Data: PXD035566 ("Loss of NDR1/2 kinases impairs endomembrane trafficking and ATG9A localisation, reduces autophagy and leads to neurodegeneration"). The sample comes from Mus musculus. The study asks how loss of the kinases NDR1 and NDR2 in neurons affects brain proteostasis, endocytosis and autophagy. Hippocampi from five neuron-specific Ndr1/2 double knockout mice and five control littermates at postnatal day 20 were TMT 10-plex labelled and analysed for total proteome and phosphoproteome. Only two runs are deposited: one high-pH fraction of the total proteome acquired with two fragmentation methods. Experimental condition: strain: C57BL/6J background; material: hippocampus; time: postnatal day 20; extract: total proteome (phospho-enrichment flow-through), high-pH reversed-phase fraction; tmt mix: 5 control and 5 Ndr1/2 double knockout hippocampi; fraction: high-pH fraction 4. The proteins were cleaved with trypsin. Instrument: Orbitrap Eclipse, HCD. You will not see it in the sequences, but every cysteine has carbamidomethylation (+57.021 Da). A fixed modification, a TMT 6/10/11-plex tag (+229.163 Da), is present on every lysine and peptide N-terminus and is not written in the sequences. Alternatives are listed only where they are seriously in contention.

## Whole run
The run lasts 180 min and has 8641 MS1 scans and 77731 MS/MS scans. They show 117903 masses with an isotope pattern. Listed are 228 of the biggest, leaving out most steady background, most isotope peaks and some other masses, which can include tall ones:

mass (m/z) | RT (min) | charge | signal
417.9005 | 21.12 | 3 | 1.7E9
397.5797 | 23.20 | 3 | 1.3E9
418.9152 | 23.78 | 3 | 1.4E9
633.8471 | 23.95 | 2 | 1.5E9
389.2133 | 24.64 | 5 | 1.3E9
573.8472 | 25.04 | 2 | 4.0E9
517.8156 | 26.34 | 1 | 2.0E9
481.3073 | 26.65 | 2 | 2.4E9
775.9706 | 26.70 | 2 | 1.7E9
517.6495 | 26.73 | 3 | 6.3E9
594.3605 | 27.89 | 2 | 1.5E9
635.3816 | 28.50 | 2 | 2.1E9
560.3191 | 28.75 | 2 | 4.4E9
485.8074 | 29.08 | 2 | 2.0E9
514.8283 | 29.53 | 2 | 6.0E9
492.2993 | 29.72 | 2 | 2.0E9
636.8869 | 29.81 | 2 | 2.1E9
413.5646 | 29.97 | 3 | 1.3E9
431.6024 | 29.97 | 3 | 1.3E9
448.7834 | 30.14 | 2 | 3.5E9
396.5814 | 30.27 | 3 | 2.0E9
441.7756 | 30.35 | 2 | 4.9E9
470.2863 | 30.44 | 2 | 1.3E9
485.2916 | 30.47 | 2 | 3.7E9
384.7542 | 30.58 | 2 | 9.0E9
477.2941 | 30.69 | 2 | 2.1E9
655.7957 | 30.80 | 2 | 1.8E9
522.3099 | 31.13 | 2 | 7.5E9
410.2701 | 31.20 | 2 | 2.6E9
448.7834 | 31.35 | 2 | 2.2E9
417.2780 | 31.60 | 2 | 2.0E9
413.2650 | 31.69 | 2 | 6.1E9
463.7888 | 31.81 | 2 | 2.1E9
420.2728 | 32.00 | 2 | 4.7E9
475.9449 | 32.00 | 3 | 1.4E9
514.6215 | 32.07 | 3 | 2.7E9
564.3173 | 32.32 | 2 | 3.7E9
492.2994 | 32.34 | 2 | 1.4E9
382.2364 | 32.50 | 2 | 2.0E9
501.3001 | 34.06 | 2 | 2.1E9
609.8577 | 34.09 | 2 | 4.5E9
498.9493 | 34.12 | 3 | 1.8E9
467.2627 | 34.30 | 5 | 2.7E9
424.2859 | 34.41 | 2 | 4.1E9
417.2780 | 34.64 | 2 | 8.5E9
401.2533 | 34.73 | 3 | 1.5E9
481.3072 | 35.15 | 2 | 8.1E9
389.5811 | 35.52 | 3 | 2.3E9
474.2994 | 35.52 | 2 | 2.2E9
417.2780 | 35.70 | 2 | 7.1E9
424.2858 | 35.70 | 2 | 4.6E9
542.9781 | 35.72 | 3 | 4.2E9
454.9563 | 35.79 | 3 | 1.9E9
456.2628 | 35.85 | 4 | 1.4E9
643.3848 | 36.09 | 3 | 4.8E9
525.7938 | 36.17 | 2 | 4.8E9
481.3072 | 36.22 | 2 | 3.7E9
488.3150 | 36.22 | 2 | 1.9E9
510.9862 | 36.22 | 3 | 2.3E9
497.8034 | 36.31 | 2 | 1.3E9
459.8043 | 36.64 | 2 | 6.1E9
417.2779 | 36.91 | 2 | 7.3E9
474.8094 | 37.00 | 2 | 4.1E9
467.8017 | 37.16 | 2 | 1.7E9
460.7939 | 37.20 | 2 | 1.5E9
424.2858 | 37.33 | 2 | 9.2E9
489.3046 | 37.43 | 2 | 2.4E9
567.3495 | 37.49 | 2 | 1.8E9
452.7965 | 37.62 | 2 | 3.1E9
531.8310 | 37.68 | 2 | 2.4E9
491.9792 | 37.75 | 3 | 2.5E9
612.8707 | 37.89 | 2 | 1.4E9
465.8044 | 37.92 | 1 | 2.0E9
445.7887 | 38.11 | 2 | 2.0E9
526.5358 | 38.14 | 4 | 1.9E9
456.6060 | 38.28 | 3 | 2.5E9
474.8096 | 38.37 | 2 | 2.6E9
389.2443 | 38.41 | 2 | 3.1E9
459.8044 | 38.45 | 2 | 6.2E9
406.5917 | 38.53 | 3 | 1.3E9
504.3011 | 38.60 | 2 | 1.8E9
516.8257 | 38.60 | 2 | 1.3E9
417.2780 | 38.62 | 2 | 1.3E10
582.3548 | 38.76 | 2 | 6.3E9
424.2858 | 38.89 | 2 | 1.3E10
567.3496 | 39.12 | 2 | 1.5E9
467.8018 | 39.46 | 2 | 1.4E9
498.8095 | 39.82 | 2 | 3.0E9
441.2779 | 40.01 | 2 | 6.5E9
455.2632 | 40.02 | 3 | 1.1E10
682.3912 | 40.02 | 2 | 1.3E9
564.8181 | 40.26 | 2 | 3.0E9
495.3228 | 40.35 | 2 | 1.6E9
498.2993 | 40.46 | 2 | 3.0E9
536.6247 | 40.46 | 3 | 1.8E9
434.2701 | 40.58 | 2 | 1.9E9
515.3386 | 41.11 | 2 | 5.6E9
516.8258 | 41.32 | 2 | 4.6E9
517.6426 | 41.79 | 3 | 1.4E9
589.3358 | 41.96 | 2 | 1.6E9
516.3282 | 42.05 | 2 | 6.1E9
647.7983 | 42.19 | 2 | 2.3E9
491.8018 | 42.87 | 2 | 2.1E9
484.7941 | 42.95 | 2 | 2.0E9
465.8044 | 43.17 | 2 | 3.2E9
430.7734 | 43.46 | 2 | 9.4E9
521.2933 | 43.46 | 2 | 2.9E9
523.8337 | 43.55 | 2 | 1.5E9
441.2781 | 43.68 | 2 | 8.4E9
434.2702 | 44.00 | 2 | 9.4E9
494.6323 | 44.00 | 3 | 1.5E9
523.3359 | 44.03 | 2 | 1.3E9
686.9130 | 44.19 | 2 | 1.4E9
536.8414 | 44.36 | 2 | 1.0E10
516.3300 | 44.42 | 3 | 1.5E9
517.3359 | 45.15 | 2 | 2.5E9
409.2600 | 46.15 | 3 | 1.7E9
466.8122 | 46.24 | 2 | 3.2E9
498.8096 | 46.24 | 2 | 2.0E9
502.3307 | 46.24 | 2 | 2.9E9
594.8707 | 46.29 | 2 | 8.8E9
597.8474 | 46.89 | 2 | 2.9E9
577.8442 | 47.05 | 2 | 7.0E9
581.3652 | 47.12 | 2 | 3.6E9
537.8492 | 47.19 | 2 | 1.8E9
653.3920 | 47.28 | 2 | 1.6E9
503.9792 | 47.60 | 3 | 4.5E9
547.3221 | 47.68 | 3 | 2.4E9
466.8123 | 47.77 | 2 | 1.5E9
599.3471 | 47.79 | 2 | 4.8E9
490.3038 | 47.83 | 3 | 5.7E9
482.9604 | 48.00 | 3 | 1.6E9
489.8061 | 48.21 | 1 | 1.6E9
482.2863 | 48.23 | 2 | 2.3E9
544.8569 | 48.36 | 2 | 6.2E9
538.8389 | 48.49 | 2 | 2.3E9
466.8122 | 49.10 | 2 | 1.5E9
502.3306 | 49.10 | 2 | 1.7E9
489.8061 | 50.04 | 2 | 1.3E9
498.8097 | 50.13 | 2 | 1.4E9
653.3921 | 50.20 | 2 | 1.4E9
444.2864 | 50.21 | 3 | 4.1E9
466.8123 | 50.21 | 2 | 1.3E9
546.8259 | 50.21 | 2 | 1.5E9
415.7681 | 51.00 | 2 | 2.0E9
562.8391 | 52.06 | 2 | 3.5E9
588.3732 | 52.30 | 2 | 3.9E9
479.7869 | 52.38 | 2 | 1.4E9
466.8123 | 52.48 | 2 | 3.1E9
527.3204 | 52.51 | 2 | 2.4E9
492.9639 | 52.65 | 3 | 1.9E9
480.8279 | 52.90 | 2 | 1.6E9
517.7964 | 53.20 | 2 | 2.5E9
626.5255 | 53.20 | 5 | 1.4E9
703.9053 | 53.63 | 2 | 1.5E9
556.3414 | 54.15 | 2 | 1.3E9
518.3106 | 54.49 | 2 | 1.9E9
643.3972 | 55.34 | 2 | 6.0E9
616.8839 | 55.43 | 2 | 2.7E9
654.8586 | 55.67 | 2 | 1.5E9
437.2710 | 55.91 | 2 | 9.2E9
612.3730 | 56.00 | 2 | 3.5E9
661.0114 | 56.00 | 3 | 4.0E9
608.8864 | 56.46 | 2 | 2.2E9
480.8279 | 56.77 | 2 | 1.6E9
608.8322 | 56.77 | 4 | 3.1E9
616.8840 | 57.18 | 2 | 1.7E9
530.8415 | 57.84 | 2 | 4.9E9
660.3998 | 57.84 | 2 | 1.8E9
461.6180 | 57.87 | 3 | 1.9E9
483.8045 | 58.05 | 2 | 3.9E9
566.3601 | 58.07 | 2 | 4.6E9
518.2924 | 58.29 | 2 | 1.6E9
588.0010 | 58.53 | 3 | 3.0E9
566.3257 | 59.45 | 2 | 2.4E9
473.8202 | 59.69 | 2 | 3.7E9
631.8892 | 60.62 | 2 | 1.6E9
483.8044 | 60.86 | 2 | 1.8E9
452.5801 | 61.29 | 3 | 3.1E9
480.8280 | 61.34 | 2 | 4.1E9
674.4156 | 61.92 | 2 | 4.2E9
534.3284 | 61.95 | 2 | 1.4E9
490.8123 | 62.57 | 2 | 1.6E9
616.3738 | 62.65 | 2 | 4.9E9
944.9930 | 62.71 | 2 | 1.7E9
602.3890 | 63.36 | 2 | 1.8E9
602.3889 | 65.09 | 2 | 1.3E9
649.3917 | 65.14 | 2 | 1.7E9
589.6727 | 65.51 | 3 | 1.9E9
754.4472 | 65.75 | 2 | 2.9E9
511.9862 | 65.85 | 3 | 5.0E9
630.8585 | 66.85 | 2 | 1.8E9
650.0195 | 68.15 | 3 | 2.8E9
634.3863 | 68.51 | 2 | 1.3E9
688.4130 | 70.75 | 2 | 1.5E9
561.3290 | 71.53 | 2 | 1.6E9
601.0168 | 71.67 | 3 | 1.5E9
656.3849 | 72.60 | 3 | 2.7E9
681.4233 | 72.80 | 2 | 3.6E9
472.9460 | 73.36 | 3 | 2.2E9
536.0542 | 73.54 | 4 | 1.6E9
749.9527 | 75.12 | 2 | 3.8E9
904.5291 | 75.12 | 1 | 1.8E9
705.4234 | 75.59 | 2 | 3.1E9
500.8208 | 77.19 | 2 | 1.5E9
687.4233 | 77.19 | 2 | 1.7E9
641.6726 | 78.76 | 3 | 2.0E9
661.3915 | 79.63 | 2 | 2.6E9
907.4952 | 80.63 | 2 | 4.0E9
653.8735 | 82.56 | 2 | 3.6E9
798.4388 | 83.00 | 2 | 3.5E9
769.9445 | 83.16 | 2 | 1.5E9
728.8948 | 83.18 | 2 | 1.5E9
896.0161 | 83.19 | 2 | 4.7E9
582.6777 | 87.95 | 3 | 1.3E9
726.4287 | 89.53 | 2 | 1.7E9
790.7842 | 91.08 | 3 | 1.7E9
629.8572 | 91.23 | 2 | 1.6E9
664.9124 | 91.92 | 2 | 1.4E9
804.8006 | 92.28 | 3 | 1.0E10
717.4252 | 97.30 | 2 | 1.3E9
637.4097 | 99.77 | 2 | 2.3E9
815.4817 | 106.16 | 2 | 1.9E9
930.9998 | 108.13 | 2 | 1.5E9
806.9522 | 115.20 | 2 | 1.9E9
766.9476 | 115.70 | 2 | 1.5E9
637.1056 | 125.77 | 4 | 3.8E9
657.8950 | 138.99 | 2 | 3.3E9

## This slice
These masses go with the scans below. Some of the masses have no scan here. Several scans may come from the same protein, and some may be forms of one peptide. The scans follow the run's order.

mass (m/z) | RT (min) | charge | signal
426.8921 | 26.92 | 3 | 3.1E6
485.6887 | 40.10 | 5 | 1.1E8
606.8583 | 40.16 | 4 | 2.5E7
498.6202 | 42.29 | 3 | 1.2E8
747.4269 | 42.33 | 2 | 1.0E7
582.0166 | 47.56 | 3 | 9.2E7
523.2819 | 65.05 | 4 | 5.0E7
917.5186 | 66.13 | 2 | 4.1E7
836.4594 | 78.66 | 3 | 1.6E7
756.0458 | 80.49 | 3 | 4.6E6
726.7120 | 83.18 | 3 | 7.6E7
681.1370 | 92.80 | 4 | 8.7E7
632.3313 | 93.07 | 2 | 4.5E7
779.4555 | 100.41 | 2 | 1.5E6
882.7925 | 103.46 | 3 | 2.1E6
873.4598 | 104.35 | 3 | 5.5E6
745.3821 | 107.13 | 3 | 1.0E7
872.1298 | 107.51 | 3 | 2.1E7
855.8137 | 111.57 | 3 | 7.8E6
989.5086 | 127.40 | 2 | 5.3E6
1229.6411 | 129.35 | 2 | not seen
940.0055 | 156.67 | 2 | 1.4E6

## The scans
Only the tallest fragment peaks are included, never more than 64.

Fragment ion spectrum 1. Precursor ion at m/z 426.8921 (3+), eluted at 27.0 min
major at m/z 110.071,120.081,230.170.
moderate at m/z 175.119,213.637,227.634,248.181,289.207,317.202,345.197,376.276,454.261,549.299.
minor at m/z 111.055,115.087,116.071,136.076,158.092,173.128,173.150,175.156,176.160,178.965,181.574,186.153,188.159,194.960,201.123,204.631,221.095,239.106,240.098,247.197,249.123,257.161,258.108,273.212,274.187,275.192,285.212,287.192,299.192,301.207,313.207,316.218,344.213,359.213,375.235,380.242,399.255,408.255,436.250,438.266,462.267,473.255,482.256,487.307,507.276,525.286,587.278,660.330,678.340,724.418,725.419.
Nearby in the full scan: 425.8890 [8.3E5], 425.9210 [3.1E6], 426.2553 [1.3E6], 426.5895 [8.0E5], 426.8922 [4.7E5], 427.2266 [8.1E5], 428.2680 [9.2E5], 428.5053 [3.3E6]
Marked peaks: 120.081: F immonium | 230.170: whole tag | 110.071: H immonium | 454.261: b2 | 317.202: b1 | 175.119: y1 | 549.299: y5 | 289.207: a1 | 227.634: b2 2+ | 436.250: b2-H2O | 678.340: y6 | 158.092: y1-NH3 | 257.161: y2-NH3 | 462.267: y4 | 660.330: y6-H2O | 173.128: TV-CO internal | 274.187: y2 | 201.123: TV internal | 375.235: y3
Best hit: SHFESSTVR
Match probability: 99%
From: Band 4.1-like protein 3 (Epb41l3, Q9WV92)

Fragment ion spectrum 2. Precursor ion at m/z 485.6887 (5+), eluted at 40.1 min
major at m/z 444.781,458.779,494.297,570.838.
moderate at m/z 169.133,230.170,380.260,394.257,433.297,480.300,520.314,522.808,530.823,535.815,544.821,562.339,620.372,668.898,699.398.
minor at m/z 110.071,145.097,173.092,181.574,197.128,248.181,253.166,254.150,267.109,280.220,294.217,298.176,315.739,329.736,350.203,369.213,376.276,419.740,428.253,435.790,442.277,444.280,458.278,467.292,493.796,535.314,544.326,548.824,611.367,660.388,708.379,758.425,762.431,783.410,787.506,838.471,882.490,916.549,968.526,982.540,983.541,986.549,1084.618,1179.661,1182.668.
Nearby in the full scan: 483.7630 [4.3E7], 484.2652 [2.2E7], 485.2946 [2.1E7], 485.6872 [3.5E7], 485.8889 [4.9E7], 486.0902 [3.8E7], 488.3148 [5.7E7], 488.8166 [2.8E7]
Marked peaks: 458.779: b4 2+ | 494.297: b5 2+ | 570.838: y8 2+ | 394.257: b3 2+ | 544.821: b6 2+ | 535.815: b6-H2O 2+ | 230.170: whole tag | 433.297: y2 | 562.339: y3 | 699.398: y4 | 620.372: y9 2+ | 520.314: y7 2+ | 668.898: y10 2+ | 169.133: PV-CO internal | 110.071: H immonium | 376.276: y1 | 329.736: b2 2+ | 442.277: TALR internal | 419.740: y5-NH3 2+ | 294.217: b1 2+ | 350.203: y4 2+ | 173.092: AT internal | 267.109: HE internal | 145.097: AT-CO internal | 428.253: y5 2+ | 544.326: y3-H2O | 916.549: b4 | 660.388: y10-NH3 2+ | 838.471: y5-NH3 | 197.128: PV internal | 611.367: y9-H2O 2+ | 298.176: TPV internal | 787.506: b3 | 369.213: ATPV internal
Best hit: KAEEATPVTALRHEGK
Match probability: 99%
From: Band 4.1-like protein 3 (Epb41l3, Q9WV92)

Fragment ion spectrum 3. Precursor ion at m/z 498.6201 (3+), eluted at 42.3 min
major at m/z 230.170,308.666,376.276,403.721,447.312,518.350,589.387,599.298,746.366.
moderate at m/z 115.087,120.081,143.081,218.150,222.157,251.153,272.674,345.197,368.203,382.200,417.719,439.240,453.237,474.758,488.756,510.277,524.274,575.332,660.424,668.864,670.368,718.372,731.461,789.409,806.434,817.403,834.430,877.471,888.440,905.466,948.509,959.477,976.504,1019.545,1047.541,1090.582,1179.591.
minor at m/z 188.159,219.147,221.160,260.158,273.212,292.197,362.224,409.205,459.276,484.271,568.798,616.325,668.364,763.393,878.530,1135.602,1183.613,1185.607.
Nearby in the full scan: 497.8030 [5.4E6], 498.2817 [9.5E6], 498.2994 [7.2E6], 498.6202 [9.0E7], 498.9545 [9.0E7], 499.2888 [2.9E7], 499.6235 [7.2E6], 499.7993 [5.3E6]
Marked peaks: 599.298: b3-NH3 | 447.312: y2 | 308.666: b3 2+ | 230.170: whole tag | 518.350: y3 | 376.276: y1 | 589.387: y4 | 746.366: b4-NH3 | 817.403: b5-NH3 | 120.081: F immonium | 453.237: b6 2+ | 488.756: b7 2+ | 660.424: y5 | 888.440: b6-NH3 | 417.719: b5 2+ | 1019.545: a8 | 524.274: b8 2+ | 948.509: a7 | 905.466: b6 | 877.471: a6 | 976.504: b7 | 345.197: b1 | 251.153: b2 2+ | 115.087: AA-CO internal | 834.430: b5 | 382.200: b4 2+ | 806.434: a5 | 1047.541: b8 | 143.081: AA internal | 575.332: y9 2+ | 731.461: y6 | 959.477: b7-NH3 | 484.271: b2-NH3 | 616.325: b3 | 409.205: b5-NH3 2+ | 763.393: b4 | 878.530: y7
Best hit: DRDFAAAAAK
Match probability: 99%
From: Band 4.1-like protein 3 (Epb41l3, Q9WV92)

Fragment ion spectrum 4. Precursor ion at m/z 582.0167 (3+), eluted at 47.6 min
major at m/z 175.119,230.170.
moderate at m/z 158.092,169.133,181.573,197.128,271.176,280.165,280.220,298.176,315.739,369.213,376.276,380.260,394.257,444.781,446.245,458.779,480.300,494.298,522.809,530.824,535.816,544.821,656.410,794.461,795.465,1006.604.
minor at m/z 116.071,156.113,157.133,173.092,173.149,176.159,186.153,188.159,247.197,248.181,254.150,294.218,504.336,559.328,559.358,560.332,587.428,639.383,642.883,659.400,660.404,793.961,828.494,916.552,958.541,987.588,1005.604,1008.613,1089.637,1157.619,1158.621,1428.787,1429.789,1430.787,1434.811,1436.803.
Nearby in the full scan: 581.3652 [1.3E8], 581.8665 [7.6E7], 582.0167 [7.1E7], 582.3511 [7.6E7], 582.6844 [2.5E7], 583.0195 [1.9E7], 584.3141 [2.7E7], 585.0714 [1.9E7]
Relative to scan 2, this peptide measures about 680.38 Da lighter. Recurring here: scan 2's b1 2+, b3 2+, b4, b4 2+, b5 2+ and b6 2+.
Marked peaks: 230.170: whole tag | 175.119: y1 | 458.779: b4 2+ | 544.821: b6 2+ | 656.410: y6 | 494.298: b5 2+ | 535.816: b6-H2O 2+ | 394.257: b3 2+ | 280.165: TPV-H2O internal | 298.176: TPV internal | 271.176: y2-NH3 | 158.092: y1-NH3 | 369.213: ATPV internal | 294.218: b1 2+ | 1158.621: y11 isotope | 916.552: b4 | 1157.619: y11 | 987.588: b5 | 828.494: y8 | 642.883: b8 2+ | 559.358: y5 | 587.428: b1 | 639.383: y6-NH3
Best hit: KAEEATPVTALR
Match probability: 99%
From: Band 4.1-like protein 3 (Epb41l3, Q9WV92)

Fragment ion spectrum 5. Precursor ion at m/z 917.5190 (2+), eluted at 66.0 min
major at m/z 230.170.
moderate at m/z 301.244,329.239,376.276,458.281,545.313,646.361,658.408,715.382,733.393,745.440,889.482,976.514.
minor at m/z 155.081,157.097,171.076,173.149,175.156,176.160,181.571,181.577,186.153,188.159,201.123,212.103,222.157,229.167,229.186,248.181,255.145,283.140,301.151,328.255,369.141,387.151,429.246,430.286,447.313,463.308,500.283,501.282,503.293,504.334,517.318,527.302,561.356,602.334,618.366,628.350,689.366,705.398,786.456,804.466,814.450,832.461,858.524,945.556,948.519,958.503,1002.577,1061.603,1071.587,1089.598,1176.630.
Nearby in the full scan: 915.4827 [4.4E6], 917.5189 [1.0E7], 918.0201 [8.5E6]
Marked peaks: 230.170: whole tag | 658.408: y5 | 458.281: b2 | 301.244: a1 | 329.239: b1 | 733.393: b5 | 376.276: y1 | 545.313: b3 | 745.440: y6 | 976.514: b8 | 646.361: b4 | 889.482: b7 | 715.382: b5-H2O | 430.286: a2 | 618.366: a4 | 705.398: a5 | 948.519: a8 | 832.461: b6 | 958.503: b8-H2O | 504.334: y3 | 517.318: a3 | 628.350: b4-H2O | 561.356: y4 | 447.313: y2 | 804.466: a6 | 1002.577: y9 | 814.450: b6-H2O | 283.140: PGGA internal | 212.103: PGG internal | 1071.587: b9-H2O | 858.524: y7 | 1061.603: a9 | 1089.598: b9 | 945.556: y8 | 527.302: b3-H2O | 1176.630: b10 | 201.123: SI internal | 157.097: VG internal | 155.081: PG internal
Best hit: VESTSVGSISPGGAK
Match probability: 99%
From: Band 4.1-like protein 3 (Epb41l3, Q9WV92)

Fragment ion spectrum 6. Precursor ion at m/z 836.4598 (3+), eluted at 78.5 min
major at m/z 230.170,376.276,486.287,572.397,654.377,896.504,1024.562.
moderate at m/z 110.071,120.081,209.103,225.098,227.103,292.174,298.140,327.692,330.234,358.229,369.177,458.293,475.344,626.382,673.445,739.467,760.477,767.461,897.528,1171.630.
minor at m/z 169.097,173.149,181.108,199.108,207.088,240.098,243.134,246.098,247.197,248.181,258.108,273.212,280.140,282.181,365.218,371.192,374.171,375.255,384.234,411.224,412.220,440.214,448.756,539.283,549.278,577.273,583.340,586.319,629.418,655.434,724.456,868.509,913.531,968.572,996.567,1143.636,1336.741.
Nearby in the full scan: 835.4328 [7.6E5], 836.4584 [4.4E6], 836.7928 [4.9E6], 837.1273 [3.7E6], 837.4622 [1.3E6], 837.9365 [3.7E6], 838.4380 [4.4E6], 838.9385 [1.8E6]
Marked peaks: 572.397: y3 | 486.287: b2 | 230.170: whole tag | 654.377: b4 | 376.276: y1 | 1024.562: b7 | 896.504: b6 | 358.229: b1 | 767.461: b5 | 110.071: H immonium | 760.477: y5 | 673.445: y4 | 1171.630: b8 | 298.140: PEA internal | 227.103: PE internal | 120.081: F immonium | 458.293: a2 | 330.234: a1 | 626.382: a4 | 739.467: a5 | 897.528: y6 | 475.344: y2 | 209.103: AH internal | 225.098: HS internal | 369.177: PEAA internal | 199.108: TP internal | 1143.636: a8 | 996.567: a7 | 207.088: HS-H2O internal | 240.098: EQ-H2O internal | 868.509: a6 | 243.134: LE internal | 411.224: PALE internal | 169.097: PA internal | 968.572: y7 | 583.340: b3 | 539.283: PALEQ internal | 258.108: EQ internal | 1336.741: y11 | 577.273: PEAAAH internal | 282.181: PAL internal | 181.108: AH-CO internal | 440.214: PEAAA internal | 280.140: AAH internal | 371.192: LEQ internal | 655.434: y4-H2O | 374.171: FPE internal
Best hit: QQPALEQFPEAAAHSTPVK
Match probability: 99%
From: Band 4.1-like protein 3 (Epb41l3, Q9WV92)

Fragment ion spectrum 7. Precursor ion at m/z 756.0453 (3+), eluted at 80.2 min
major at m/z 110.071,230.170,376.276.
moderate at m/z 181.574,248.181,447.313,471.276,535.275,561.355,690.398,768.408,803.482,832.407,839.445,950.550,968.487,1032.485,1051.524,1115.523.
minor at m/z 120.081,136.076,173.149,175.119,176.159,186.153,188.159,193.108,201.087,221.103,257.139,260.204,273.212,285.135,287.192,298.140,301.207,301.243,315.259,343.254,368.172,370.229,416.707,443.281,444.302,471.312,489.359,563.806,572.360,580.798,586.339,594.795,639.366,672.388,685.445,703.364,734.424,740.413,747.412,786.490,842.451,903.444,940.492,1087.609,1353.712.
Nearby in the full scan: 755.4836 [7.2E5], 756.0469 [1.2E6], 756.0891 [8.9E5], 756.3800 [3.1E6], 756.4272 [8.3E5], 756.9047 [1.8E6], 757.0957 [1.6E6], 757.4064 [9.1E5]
Marked peaks: 230.170: whole tag | 110.071: H immonium | 376.276: y1 | 803.482: y5 | 690.398: y4 | 968.487: b8-CH4SO | 950.550: y6 | 561.355: y3 | 768.408: b6-CH4SO | 447.313: y2 | 1115.523: b9-CH4SO | 471.276: b3-CH4SO | 1032.485: b8 | 535.275: b3 | 839.445: b7-CH4SO | 832.407: b6 | 639.366: b5-CH4SO | 120.081: F immonium | 903.444: b7 | 298.140: PAE internal | 285.135: HF internal | 703.364: b5 | 257.139: HF-CO internal | 287.192: b1 | 1087.609: y7 | 370.229: b2-CH4SO | 672.388: y4-H2O | 201.087: AE internal
Best hit: GM(ox)TPAEAEM(ox)HFLENAK
Match probability: 99%
From: Band 4.1-like protein 3 (Epb41l3, Q9WV92)

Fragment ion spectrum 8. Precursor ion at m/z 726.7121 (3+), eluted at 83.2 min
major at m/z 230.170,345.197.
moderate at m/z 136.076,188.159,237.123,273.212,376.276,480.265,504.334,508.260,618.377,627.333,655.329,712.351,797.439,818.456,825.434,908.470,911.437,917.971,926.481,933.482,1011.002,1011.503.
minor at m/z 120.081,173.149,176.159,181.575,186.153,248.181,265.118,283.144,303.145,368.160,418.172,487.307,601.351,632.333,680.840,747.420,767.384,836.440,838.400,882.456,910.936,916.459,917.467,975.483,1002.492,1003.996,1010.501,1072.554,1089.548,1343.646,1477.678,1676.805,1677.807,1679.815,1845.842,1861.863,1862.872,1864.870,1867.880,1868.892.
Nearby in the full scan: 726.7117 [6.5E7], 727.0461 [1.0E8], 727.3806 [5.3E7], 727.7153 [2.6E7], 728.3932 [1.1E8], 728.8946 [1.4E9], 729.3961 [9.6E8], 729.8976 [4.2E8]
Marked peaks: 230.170: whole tag | 345.197: b1 | 712.351: b4 | 136.076: Y immonium | 376.276: y1 | 508.260: b2 | 825.434: b5 | 618.377: y3 | 480.265: a2 | 655.329: b3 | 818.456: y5 | 926.481: b6 | 504.334: y2 | 797.439: a5 | 933.482: y6 | 627.333: a3 | 908.470: b6-H2O | 237.123: TY-CO internal | 747.420: y4 | 917.467: y13 2+ | 680.840: b9 2+ | 120.081: F immonium | 487.307: y2-NH3 | 1072.554: y7-NH3 | 368.160: YFG internal | 601.351: y3-NH3 | 265.118: TY internal | 1343.646: b9-NH3 | 916.459: y6-NH3 | 1089.548: b7
Best hit: DYFGLTYRDAENQK
Match probability: 99%
From: Band 4.1-like protein 3 (Epb41l3, Q9WV92)

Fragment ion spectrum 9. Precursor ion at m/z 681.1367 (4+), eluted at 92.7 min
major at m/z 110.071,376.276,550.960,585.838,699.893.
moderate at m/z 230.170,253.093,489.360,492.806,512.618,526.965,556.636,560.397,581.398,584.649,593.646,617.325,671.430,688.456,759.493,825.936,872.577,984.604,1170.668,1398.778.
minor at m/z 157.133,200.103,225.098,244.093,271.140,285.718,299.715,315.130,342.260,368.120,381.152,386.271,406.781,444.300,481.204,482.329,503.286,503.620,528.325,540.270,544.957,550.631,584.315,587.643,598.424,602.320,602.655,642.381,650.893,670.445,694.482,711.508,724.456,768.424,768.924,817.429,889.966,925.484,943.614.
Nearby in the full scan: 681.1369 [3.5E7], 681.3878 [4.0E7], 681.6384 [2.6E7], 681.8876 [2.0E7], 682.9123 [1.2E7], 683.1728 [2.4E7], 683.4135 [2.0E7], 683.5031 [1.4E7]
Marked peaks: 699.893: b11 2+ | 585.838: b9 2+ | 376.276: y1 | 550.960: b13 3+ | 110.071: H immonium | 492.806: b7 2+ | 560.397: y3 | 489.360: y2 | 759.493: y5 | 593.646: b14 3+ | 230.170: whole tag | 1170.668: b9 | 688.456: y4 | 253.093: DH internal | 825.936: b13 2+ | 671.430: y4-NH3 | 984.604: b7 | 581.398: b3-NH3 | 512.618: b12 3+ | 617.325: b15 3+ | 1398.778: b11 | 872.577: y6 | 889.966: b14 2+ | 642.381: b10 2+ | 368.120: DHD internal | 200.103: QA internal | 694.482: b4-NH3 | 482.329: b2-NH3 | 528.325: b8 2+ | 244.093: DQ internal | 925.484: b15 2+ | 381.152: HDQ internal | 943.614: y7 | 481.204: DIDH internal | 598.424: b3 | 271.140: AQA internal | 386.271: b1 | 315.130: DQA internal | 225.098: DH-CO internal | 768.924: b12 2+ isotope | 711.508: b4 | 768.424: b12 2+ | 817.429: b13-NH3 2+ | 406.781: b5 2+ | 670.445: y4-H2O | 299.715: b3 2+
Best hit: RIVITGDADIDHDQALAQAIK
Match probability: 99%
From: Band 4.1-like protein 3 (Epb41l3, Q9WV92)

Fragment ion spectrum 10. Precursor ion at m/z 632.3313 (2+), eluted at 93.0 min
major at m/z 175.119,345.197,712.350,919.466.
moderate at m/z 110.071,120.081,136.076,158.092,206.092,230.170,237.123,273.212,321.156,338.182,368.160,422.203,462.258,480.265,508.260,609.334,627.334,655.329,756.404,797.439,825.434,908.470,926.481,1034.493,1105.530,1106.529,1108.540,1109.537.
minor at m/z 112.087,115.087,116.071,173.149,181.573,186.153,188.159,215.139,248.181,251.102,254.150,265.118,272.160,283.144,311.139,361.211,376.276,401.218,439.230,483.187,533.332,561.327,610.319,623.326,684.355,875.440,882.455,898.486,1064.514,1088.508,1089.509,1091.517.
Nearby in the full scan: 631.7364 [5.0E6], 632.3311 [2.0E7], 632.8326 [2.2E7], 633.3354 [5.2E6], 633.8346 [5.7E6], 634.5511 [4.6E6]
Compared with scan 8, this peptide measures about 914.47 Da lighter. The peaks in common include scan 8's b1, b2, b3, b4, b5 and b6.
Marked peaks: 712.350: b4 | 919.466: y7 | 345.197: b1 | 175.119: y1 | 136.076: Y immonium | 508.260: b2 | 230.170: whole tag | 825.434: b5 | 655.329: b3 | 797.439: a5 | 237.123: TY-CO internal | 321.156: y2-NH3 | 480.265: a2 | 158.092: y1-NH3 | 908.470: b6-H2O | 627.334: a3 | 926.481: b6 | 120.081: F immonium | 368.160: YFG internal | 338.182: y2 | 756.404: y6 | 609.334: y5 | 422.203: y3-NH3 | 265.118: TY internal | 283.144: YF-CO internal | 311.139: YF internal | 272.160: GLT internal | 898.486: a6 | 439.230: y3 | 254.150: GLT-H2O internal | 684.355: a4 | 112.087: R-NH3 immonium | 215.139: LT internal | 623.326: precursor-H2O 2+
Best hit: DYFGLTYR
Match probability: 99%
From: Band 4.1-like protein 3 (Epb41l3, Q9WV92)

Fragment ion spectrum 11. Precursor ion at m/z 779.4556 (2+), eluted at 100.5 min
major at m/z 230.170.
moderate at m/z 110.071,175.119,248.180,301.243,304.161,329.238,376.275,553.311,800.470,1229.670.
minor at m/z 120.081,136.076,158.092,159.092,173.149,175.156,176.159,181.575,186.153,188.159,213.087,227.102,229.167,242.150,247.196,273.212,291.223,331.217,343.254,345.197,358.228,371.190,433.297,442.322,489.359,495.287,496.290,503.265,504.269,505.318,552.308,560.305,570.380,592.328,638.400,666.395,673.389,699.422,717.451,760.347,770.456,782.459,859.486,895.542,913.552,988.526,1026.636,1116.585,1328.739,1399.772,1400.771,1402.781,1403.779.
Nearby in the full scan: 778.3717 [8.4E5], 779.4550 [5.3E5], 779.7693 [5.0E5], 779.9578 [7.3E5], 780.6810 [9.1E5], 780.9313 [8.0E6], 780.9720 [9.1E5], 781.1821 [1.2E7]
Marked peaks: 230.170: whole tag | 329.238: b1 | 175.119: y1 | 301.243: a1 | 304.161: y2 | 1229.670: y10 | 800.470: b5 | 913.552: b6 | 699.422: b4 | 1026.636: b7 | 442.322: b2 | 570.380: b3 | 859.486: y7 | 1116.585: y9 | 782.459: b5-H2O | 770.456: precursor-H2O 2+ | 158.092: y1-NH3 | 988.526: y8 | 371.190: LQE internal | 895.542: b6-H2O
Best hit: VLQETILVEER
Match probability: 99%
From: Band 4.1-like protein 3 (Epb41l3, Q9WV92)

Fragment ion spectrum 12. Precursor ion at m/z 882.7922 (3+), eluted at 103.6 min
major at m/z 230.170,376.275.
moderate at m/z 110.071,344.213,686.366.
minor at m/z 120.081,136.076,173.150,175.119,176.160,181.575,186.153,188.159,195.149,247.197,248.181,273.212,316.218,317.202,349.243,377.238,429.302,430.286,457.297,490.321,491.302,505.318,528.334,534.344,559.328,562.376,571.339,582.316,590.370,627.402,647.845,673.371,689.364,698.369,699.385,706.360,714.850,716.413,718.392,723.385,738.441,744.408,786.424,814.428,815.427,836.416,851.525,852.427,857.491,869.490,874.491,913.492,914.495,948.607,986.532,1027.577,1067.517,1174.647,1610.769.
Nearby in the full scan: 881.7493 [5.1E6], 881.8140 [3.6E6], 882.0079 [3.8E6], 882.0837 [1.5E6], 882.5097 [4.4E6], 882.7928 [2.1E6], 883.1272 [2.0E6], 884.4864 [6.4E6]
Marked peaks: 230.170: whole tag | 376.275: y1 | 689.364: b10-H2O 2+ | 647.845: b9 2+ | 120.081: F immonium | 505.318: y2 | 723.385: y3 | 698.369: b10 2+ | 706.360: y3-NH3 | 1067.517: y6 | 852.427: y4
Best hit: RTFLETSTETALTNEW(diox)EK
Match probability: 40%
From: Band 4.1-like protein 3 (Epb41l3, Q9WV92), if the peptide is right

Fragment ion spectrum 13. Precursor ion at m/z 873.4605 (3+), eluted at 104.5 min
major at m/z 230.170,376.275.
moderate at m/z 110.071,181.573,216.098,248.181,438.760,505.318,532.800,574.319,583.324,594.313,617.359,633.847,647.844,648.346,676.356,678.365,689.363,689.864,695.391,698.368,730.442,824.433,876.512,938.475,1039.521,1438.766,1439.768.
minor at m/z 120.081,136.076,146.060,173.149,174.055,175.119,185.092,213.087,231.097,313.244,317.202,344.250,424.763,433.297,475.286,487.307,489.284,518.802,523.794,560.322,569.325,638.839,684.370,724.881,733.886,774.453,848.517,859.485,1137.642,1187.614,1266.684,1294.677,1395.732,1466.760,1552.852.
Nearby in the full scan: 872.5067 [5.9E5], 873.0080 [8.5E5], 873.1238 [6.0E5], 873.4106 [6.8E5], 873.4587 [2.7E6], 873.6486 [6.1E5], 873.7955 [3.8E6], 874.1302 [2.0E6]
Marked peaks: 230.170: whole tag | 376.275: y1 | 505.318: y2 | 648.346: b9 2+ isotope | 647.844: b9 2+ | 689.864: b10-H2O 2+ isotope | 689.363: b10-H2O 2+ | 695.391: y3 | 438.760: b5 2+ | 698.368: b10 2+ | 1039.521: y6 | 938.475: y5 | 1439.768: a11 isotope | 617.359: b3-NH3 | 1438.766: a11 | 824.433: y4 | 876.512: b5 | 583.324: b8 2+ | 532.800: b7 2+ | 678.365: y3-NH3 | 216.098: TN internal | 730.442: b4-NH3 | 574.319: b8-H2O 2+ | 1294.677: b9 | 1266.684: a9 | 489.284: b6 2+ | 638.839: b9-H2O 2+ | 859.485: b5-NH3 | 523.794: b7-H2O 2+ | 487.307: y2-H2O | 733.886: b11 2+ | 724.881: b11-H2O 2+ | 1395.732: b10 | 231.097: ET internal | 848.517: a5 | 120.081: F immonium | 213.087: ET-H2O internal | 1466.760: b11
Best hit: RTFLETSTETALTNEW(kyn)EK
Match probability: 90%
From: Band 4.1-like protein 3 (Epb41l3, Q9WV92)

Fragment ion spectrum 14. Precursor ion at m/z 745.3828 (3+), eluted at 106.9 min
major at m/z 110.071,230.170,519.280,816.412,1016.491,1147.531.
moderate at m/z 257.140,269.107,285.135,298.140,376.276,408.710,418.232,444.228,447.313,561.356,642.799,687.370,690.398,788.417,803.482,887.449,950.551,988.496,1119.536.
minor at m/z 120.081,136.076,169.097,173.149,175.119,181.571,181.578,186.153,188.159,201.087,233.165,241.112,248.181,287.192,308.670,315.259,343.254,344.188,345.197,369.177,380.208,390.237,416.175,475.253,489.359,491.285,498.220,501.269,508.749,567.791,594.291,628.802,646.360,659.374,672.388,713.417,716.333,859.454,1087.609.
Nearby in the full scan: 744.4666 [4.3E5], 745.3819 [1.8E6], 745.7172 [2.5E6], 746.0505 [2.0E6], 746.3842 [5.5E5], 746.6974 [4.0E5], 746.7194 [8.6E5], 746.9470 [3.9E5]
Relative to scan 7, the neutral mass is about 31.99 Da lighter. Shared peaks include scan 7's b1, y1, y2, y3, y4, y5, y6 and y7.
Marked peaks: 110.071: H immonium | 1016.491: b8 | 230.170: whole tag | 519.280: b3 | 1147.531: b9 | 816.412: b6 | 803.482: y5 | 376.276: y1 | 950.551: y6 | 690.398: y4 | 887.449: b7 | 687.370: b5 | 561.356: y3 | 447.313: y2 | 418.232: b2 | 988.496: a8 | 257.140: HF-CO internal | 642.799: b10 2+ | 285.135: HF internal | 1119.536: a9 | 298.140: PAE internal | 269.107: MH internal | 788.417: a6 | 491.285: a3 | 1087.609: y7 | 287.192: b1 | 120.081: F immonium | 390.237: a2 | 201.087: AE internal | 672.388: y4-H2O | 241.112: MH-CO internal | 416.175: MHF internal | 659.374: a5 | 501.269: b3-H2O | 859.454: a7 | 716.333: b11 2+ | 369.177: PAEA internal | 498.220: PAEAE internal | 169.097: PA internal
Best hit: GMTPAEAEMHFLENAK
Match probability: 99%
From: Band 4.1-like protein 3 (Epb41l3, Q9WV92)

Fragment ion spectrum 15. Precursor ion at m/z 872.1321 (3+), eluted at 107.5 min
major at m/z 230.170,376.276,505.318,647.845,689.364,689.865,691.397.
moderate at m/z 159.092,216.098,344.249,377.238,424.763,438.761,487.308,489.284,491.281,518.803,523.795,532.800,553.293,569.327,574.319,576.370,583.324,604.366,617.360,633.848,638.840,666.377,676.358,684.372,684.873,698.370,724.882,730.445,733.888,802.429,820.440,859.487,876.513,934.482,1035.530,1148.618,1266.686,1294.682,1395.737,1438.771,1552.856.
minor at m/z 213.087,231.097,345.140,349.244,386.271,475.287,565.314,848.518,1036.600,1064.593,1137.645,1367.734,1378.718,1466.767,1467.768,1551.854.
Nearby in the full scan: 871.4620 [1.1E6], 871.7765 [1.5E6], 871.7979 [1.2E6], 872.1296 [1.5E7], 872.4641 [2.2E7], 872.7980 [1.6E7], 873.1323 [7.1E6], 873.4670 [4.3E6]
Relative to scan 13, this peptide measures about 3.99 Da lighter. Recurring here: scan 13's b9, b9 2+, b10, b10 2+, b11, b11 2+, y1 and y2. Shifted by that mass: that scan's y3 to 691.397, y4 to 820.440, y5 to 934.482, y6 to 1035.530.
Marked peaks: 230.170: whole tag | 376.276: y1 | 505.318: y2 | 691.397: y3 | 647.845: b9 2+ | 689.865: b10-H2O 2+ isotope | 689.364: b10-H2O 2+ | 698.370: b10 2+ | 1035.530: y6 | 934.482: y5 | 820.440: y4 | 438.761: b5 2+ | 1438.771: a11 | 859.487: b5-NH3 | 583.324: b8 2+ | 574.319: b8-H2O 2+ | 876.513: b5 | 617.360: b3-NH3 | 159.092: W immonium | 733.888: b11 2+ | 532.800: b7 2+ | 730.445: b4-NH3 | 1294.682: b9 | 724.882: b11-H2O 2+ | 638.840: b9-H2O 2+ | 1148.618: y7 | 216.098: TN internal | 487.308: y2-H2O | 1266.686: a9 | 802.429: y4-H2O | 1395.737: b10 | 489.284: b6 2+ | 523.795: b7-H2O 2+ | 231.097: ET internal | 1467.768: b11 isotope | 1064.593: b7 | 1466.767: b11 | 848.518: a5 | 386.271: b1 | 1367.734: a10 | 213.087: ET-H2O internal | 1036.600: a7 | 345.140: TNE internal
Best hit: RTFLETSTETALTNEWEK
Match probability: 99%
From: Band 4.1-like protein 3 (Epb41l3, Q9WV92)

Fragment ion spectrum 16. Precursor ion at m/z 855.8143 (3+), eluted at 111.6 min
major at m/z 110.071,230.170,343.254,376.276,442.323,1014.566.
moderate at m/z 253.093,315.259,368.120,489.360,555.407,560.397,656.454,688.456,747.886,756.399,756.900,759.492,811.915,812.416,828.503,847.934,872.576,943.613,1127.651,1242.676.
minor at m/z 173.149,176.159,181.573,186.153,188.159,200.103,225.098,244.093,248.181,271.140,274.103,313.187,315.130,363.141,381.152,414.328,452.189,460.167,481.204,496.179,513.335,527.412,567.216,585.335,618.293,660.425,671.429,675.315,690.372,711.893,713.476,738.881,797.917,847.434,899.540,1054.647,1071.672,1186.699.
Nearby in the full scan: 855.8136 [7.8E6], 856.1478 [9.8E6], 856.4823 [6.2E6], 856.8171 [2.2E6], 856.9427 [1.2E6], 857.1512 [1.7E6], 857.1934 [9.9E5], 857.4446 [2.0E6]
Relative to scan 9, the neutral mass is about 156.10 Da lighter. Recurring here: that scan's y1, y2, y3, y4, y5, y6 and y7. Shifted by that mass: that scan's b3 to 442.323 (b2 here), b4 to 555.407 (b3 here), b7 to 828.503 (b6 here), b9 to 1014.566 (b8 here), b11 to 1242.676 (b10 here).
Marked peaks: 230.170: whole tag | 376.276: y1 | 1014.566: b8 | 442.323: b2 | 110.071: H immonium | 343.254: b1 | 555.407: b3 | 1242.676: b10 | 828.503: b6 | 759.492: y5 | 560.397: y3 | 489.360: y2 | 747.886: b12 2+ | 315.259: a1 | 253.093: DH internal | 688.456: y4 | 872.576: y6 | 812.416: b13 2+ isotope | 656.454: b4 | 368.120: DHD internal | 811.915: b13 2+ | 943.613: y7 | 847.934: b14 2+ isotope | 1127.651: b9 | 671.429: y4-NH3 | 847.434: b14 2+ | 899.540: b7 | 225.098: DH-CO internal | 1071.672: y8 | 690.372: b11 2+ | 381.152: HDQ internal | 1186.699: y9 | 244.093: DQ internal | 414.328: a2 | 585.335: y9-NH3 2+ | 315.130: DQA internal | 713.476: b5 | 274.103: TGD internal | 200.103: QA internal | 1054.647: y8-NH3 | 738.881: b12-H2O 2+ | 452.189: HDQA internal | 481.204: DIDH internal | 313.187: QAL internal | 527.412: a3 | 271.140: AQA internal | 496.179: DHDQ internal
Best hit: IVITGDADIDHDQALAQAIK
Match probability: 99%
From: Band 4.1-like protein 3 (Epb41l3, Q9WV92)

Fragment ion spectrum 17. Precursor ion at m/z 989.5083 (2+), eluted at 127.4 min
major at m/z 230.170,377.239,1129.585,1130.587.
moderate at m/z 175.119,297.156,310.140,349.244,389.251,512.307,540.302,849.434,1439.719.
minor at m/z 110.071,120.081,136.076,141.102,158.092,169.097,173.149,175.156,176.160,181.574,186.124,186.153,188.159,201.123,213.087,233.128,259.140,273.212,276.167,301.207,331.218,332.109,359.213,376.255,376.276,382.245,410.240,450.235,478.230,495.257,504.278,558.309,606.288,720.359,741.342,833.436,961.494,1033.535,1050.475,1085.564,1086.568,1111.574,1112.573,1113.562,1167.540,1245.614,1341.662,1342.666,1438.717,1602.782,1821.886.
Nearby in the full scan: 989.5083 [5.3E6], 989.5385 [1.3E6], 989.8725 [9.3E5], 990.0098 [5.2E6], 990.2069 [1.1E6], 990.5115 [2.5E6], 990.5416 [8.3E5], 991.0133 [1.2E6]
Marked peaks: 230.170: whole tag | 1130.587: y10 isotope | 377.239: b1 | 1129.585: y10 | 349.244: a1 | 540.302: b2 | 389.251: y3 | 512.307: a2 | 297.156: PAQ internal | 175.119: y1 | 310.140: PPD internal | 849.434: b5 | 504.278: y4 | 720.359: y6 | 1438.717: y13 | 259.140: y2-NH3 | 332.109: SED internal | 136.076: Y immonium | 213.087: PD internal | 833.436: y7 | 410.240: PAQL internal | 1111.574: y10-H2O | 276.167: y2 | 158.092: y1-NH3 | 606.288: PPDPAQ internal | 478.230: PPDPA internal | 1341.662: y12 | 120.081: F immonium | 169.097: PA internal | 201.123: LS internal | 961.494: y8 | 141.102: PA-CO internal
Best hit: FYPPDPAQLSEDITR
Match probability: 99%
From: Band 4.1-like protein 3 (Epb41l3, Q9WV92)

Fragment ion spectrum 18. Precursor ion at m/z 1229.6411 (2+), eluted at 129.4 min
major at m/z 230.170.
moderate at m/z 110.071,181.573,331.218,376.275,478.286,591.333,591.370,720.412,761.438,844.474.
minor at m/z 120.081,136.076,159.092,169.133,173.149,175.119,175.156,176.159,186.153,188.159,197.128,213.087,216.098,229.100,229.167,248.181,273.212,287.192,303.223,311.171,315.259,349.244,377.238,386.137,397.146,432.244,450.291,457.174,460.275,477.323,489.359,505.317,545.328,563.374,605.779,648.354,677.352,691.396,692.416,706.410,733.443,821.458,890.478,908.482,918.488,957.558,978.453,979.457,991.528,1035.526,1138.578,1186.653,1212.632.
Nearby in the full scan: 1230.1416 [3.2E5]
Relative to scan 15, the neutral mass is about 156.11 Da lighter. Recurring here: scan 15's y1, y2, y3 and y6. Shifted by that mass: scan 15's b5 to 720.412 (b4 here), b9 to 1138.578 (b8 here).
Marked peaks: 230.170: whole tag | 376.275: y1 | 331.218: b1 | 478.286: b2 | 720.412: b4 | 591.370: b3 | 303.223: a1 | 691.396: y3 | 505.317: y2 | 120.081: F immonium | 450.291: a2 | 821.458: b5 | 563.374: a3 | 1138.578: b8 | 692.416: a4 | 460.275: b2-H2O | 159.092: W immonium | 1035.526: y6 | 991.528: b7-H2O | 890.478: b6-H2O
Best hit: TFLETSTETALTNEWEK
Match probability: 99%
From: Band 4.1-like protein 3 (Epb41l3, Q9WV92)

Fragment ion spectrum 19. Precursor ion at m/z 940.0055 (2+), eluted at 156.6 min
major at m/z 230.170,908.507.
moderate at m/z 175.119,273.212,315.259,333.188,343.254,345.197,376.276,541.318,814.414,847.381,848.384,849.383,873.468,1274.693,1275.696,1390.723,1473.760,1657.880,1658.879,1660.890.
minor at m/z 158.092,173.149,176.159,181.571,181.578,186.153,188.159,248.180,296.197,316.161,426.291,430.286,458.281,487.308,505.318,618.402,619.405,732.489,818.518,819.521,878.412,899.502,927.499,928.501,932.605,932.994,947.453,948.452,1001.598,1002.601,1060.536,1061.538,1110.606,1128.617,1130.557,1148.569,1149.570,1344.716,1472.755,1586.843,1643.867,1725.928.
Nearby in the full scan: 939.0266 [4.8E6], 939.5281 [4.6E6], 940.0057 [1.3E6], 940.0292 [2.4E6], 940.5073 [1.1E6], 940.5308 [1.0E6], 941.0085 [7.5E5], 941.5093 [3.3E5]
Marked peaks: 230.170: whole tag | 315.259: a1 | 343.254: b1 | 541.318: b3-CH4SO | 333.188: y3 | 814.414: b6-CH4SO | 175.119: y1 | 1274.693: y12 | 928.501: b7-CH4SO isotope | 927.499: b7-CH4SO | 1002.601: y9 isotope | 878.412: b6 | 1472.755: y14-CH4SO | 158.092: y1-NH3 | 1001.598: y9 | 316.161: y3-NH3 | 426.291: b2-CH4SO
Best hit: LM(ox)DGSEILSLLESAR
Match probability: 90%
From: Band 4.1-like protein 3 (Epb41l3, Q9WV92)

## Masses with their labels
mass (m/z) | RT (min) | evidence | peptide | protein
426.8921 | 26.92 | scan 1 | SHFESSTVR | Epb41l3
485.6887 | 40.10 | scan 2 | KAEEATPVTALRHEGK | Epb41l3
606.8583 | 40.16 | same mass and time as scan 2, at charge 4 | KAEEATPVTALRHEGK | Epb41l3
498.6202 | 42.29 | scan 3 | DRDFAAAAAK | Epb41l3
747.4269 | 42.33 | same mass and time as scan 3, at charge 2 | DRDFAAAAAK | Epb41l3
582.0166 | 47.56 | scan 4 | KAEEATPVTALR | Epb41l3
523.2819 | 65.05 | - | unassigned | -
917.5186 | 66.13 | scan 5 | VESTSVGSISPGGAK | Epb41l3
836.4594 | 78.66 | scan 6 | QQPALEQFPEAAAHSTPVK | Epb41l3
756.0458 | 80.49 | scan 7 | GM(ox)TPAEAEM(ox)HFLENAK | Epb41l3
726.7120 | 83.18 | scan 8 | DYFGLTYRDAENQK | Epb41l3
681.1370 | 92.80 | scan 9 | RIVITGDADIDHDQALAQAIK | Epb41l3
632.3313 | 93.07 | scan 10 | DYFGLTYR | Epb41l3
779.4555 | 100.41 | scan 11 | VLQETILVEER | Epb41l3
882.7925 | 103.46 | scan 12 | RTFLETSTETALTNEW(diox)EK (only a guess) | Epb41l3, if the peptide is right
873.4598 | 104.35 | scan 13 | RTFLETSTETALTNEW(kyn)EK | Epb41l3
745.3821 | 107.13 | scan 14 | GMTPAEAEMHFLENAK | Epb41l3
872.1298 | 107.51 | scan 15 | RTFLETSTETALTNEWEK | Epb41l3
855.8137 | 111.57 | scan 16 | IVITGDADIDHDQALAQAIK | Epb41l3
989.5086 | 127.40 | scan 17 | FYPPDPAQLSEDITR | Epb41l3
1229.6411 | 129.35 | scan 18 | TFLETSTETALTNEWEK | Epb41l3
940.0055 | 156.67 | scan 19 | LM(ox)DGSEILSLLESAR | Epb41l3

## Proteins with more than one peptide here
- Scans 1, 2, 3, 4, 5, 6, 7, 8, 9, 10, 11, 13, 14, 15, 16, 17, 18 and 19: 16 peptides of Band 4.1-like protein 3 (Epb41l3, Q9WV92). These scans cover residues 49-67, 74-83, 157-170, 196-210, 284-299, 513-528, 579-596, 631-645, 690-700, 786-809 and 880-900 of its 929 residues. Scan 12 may belong here too.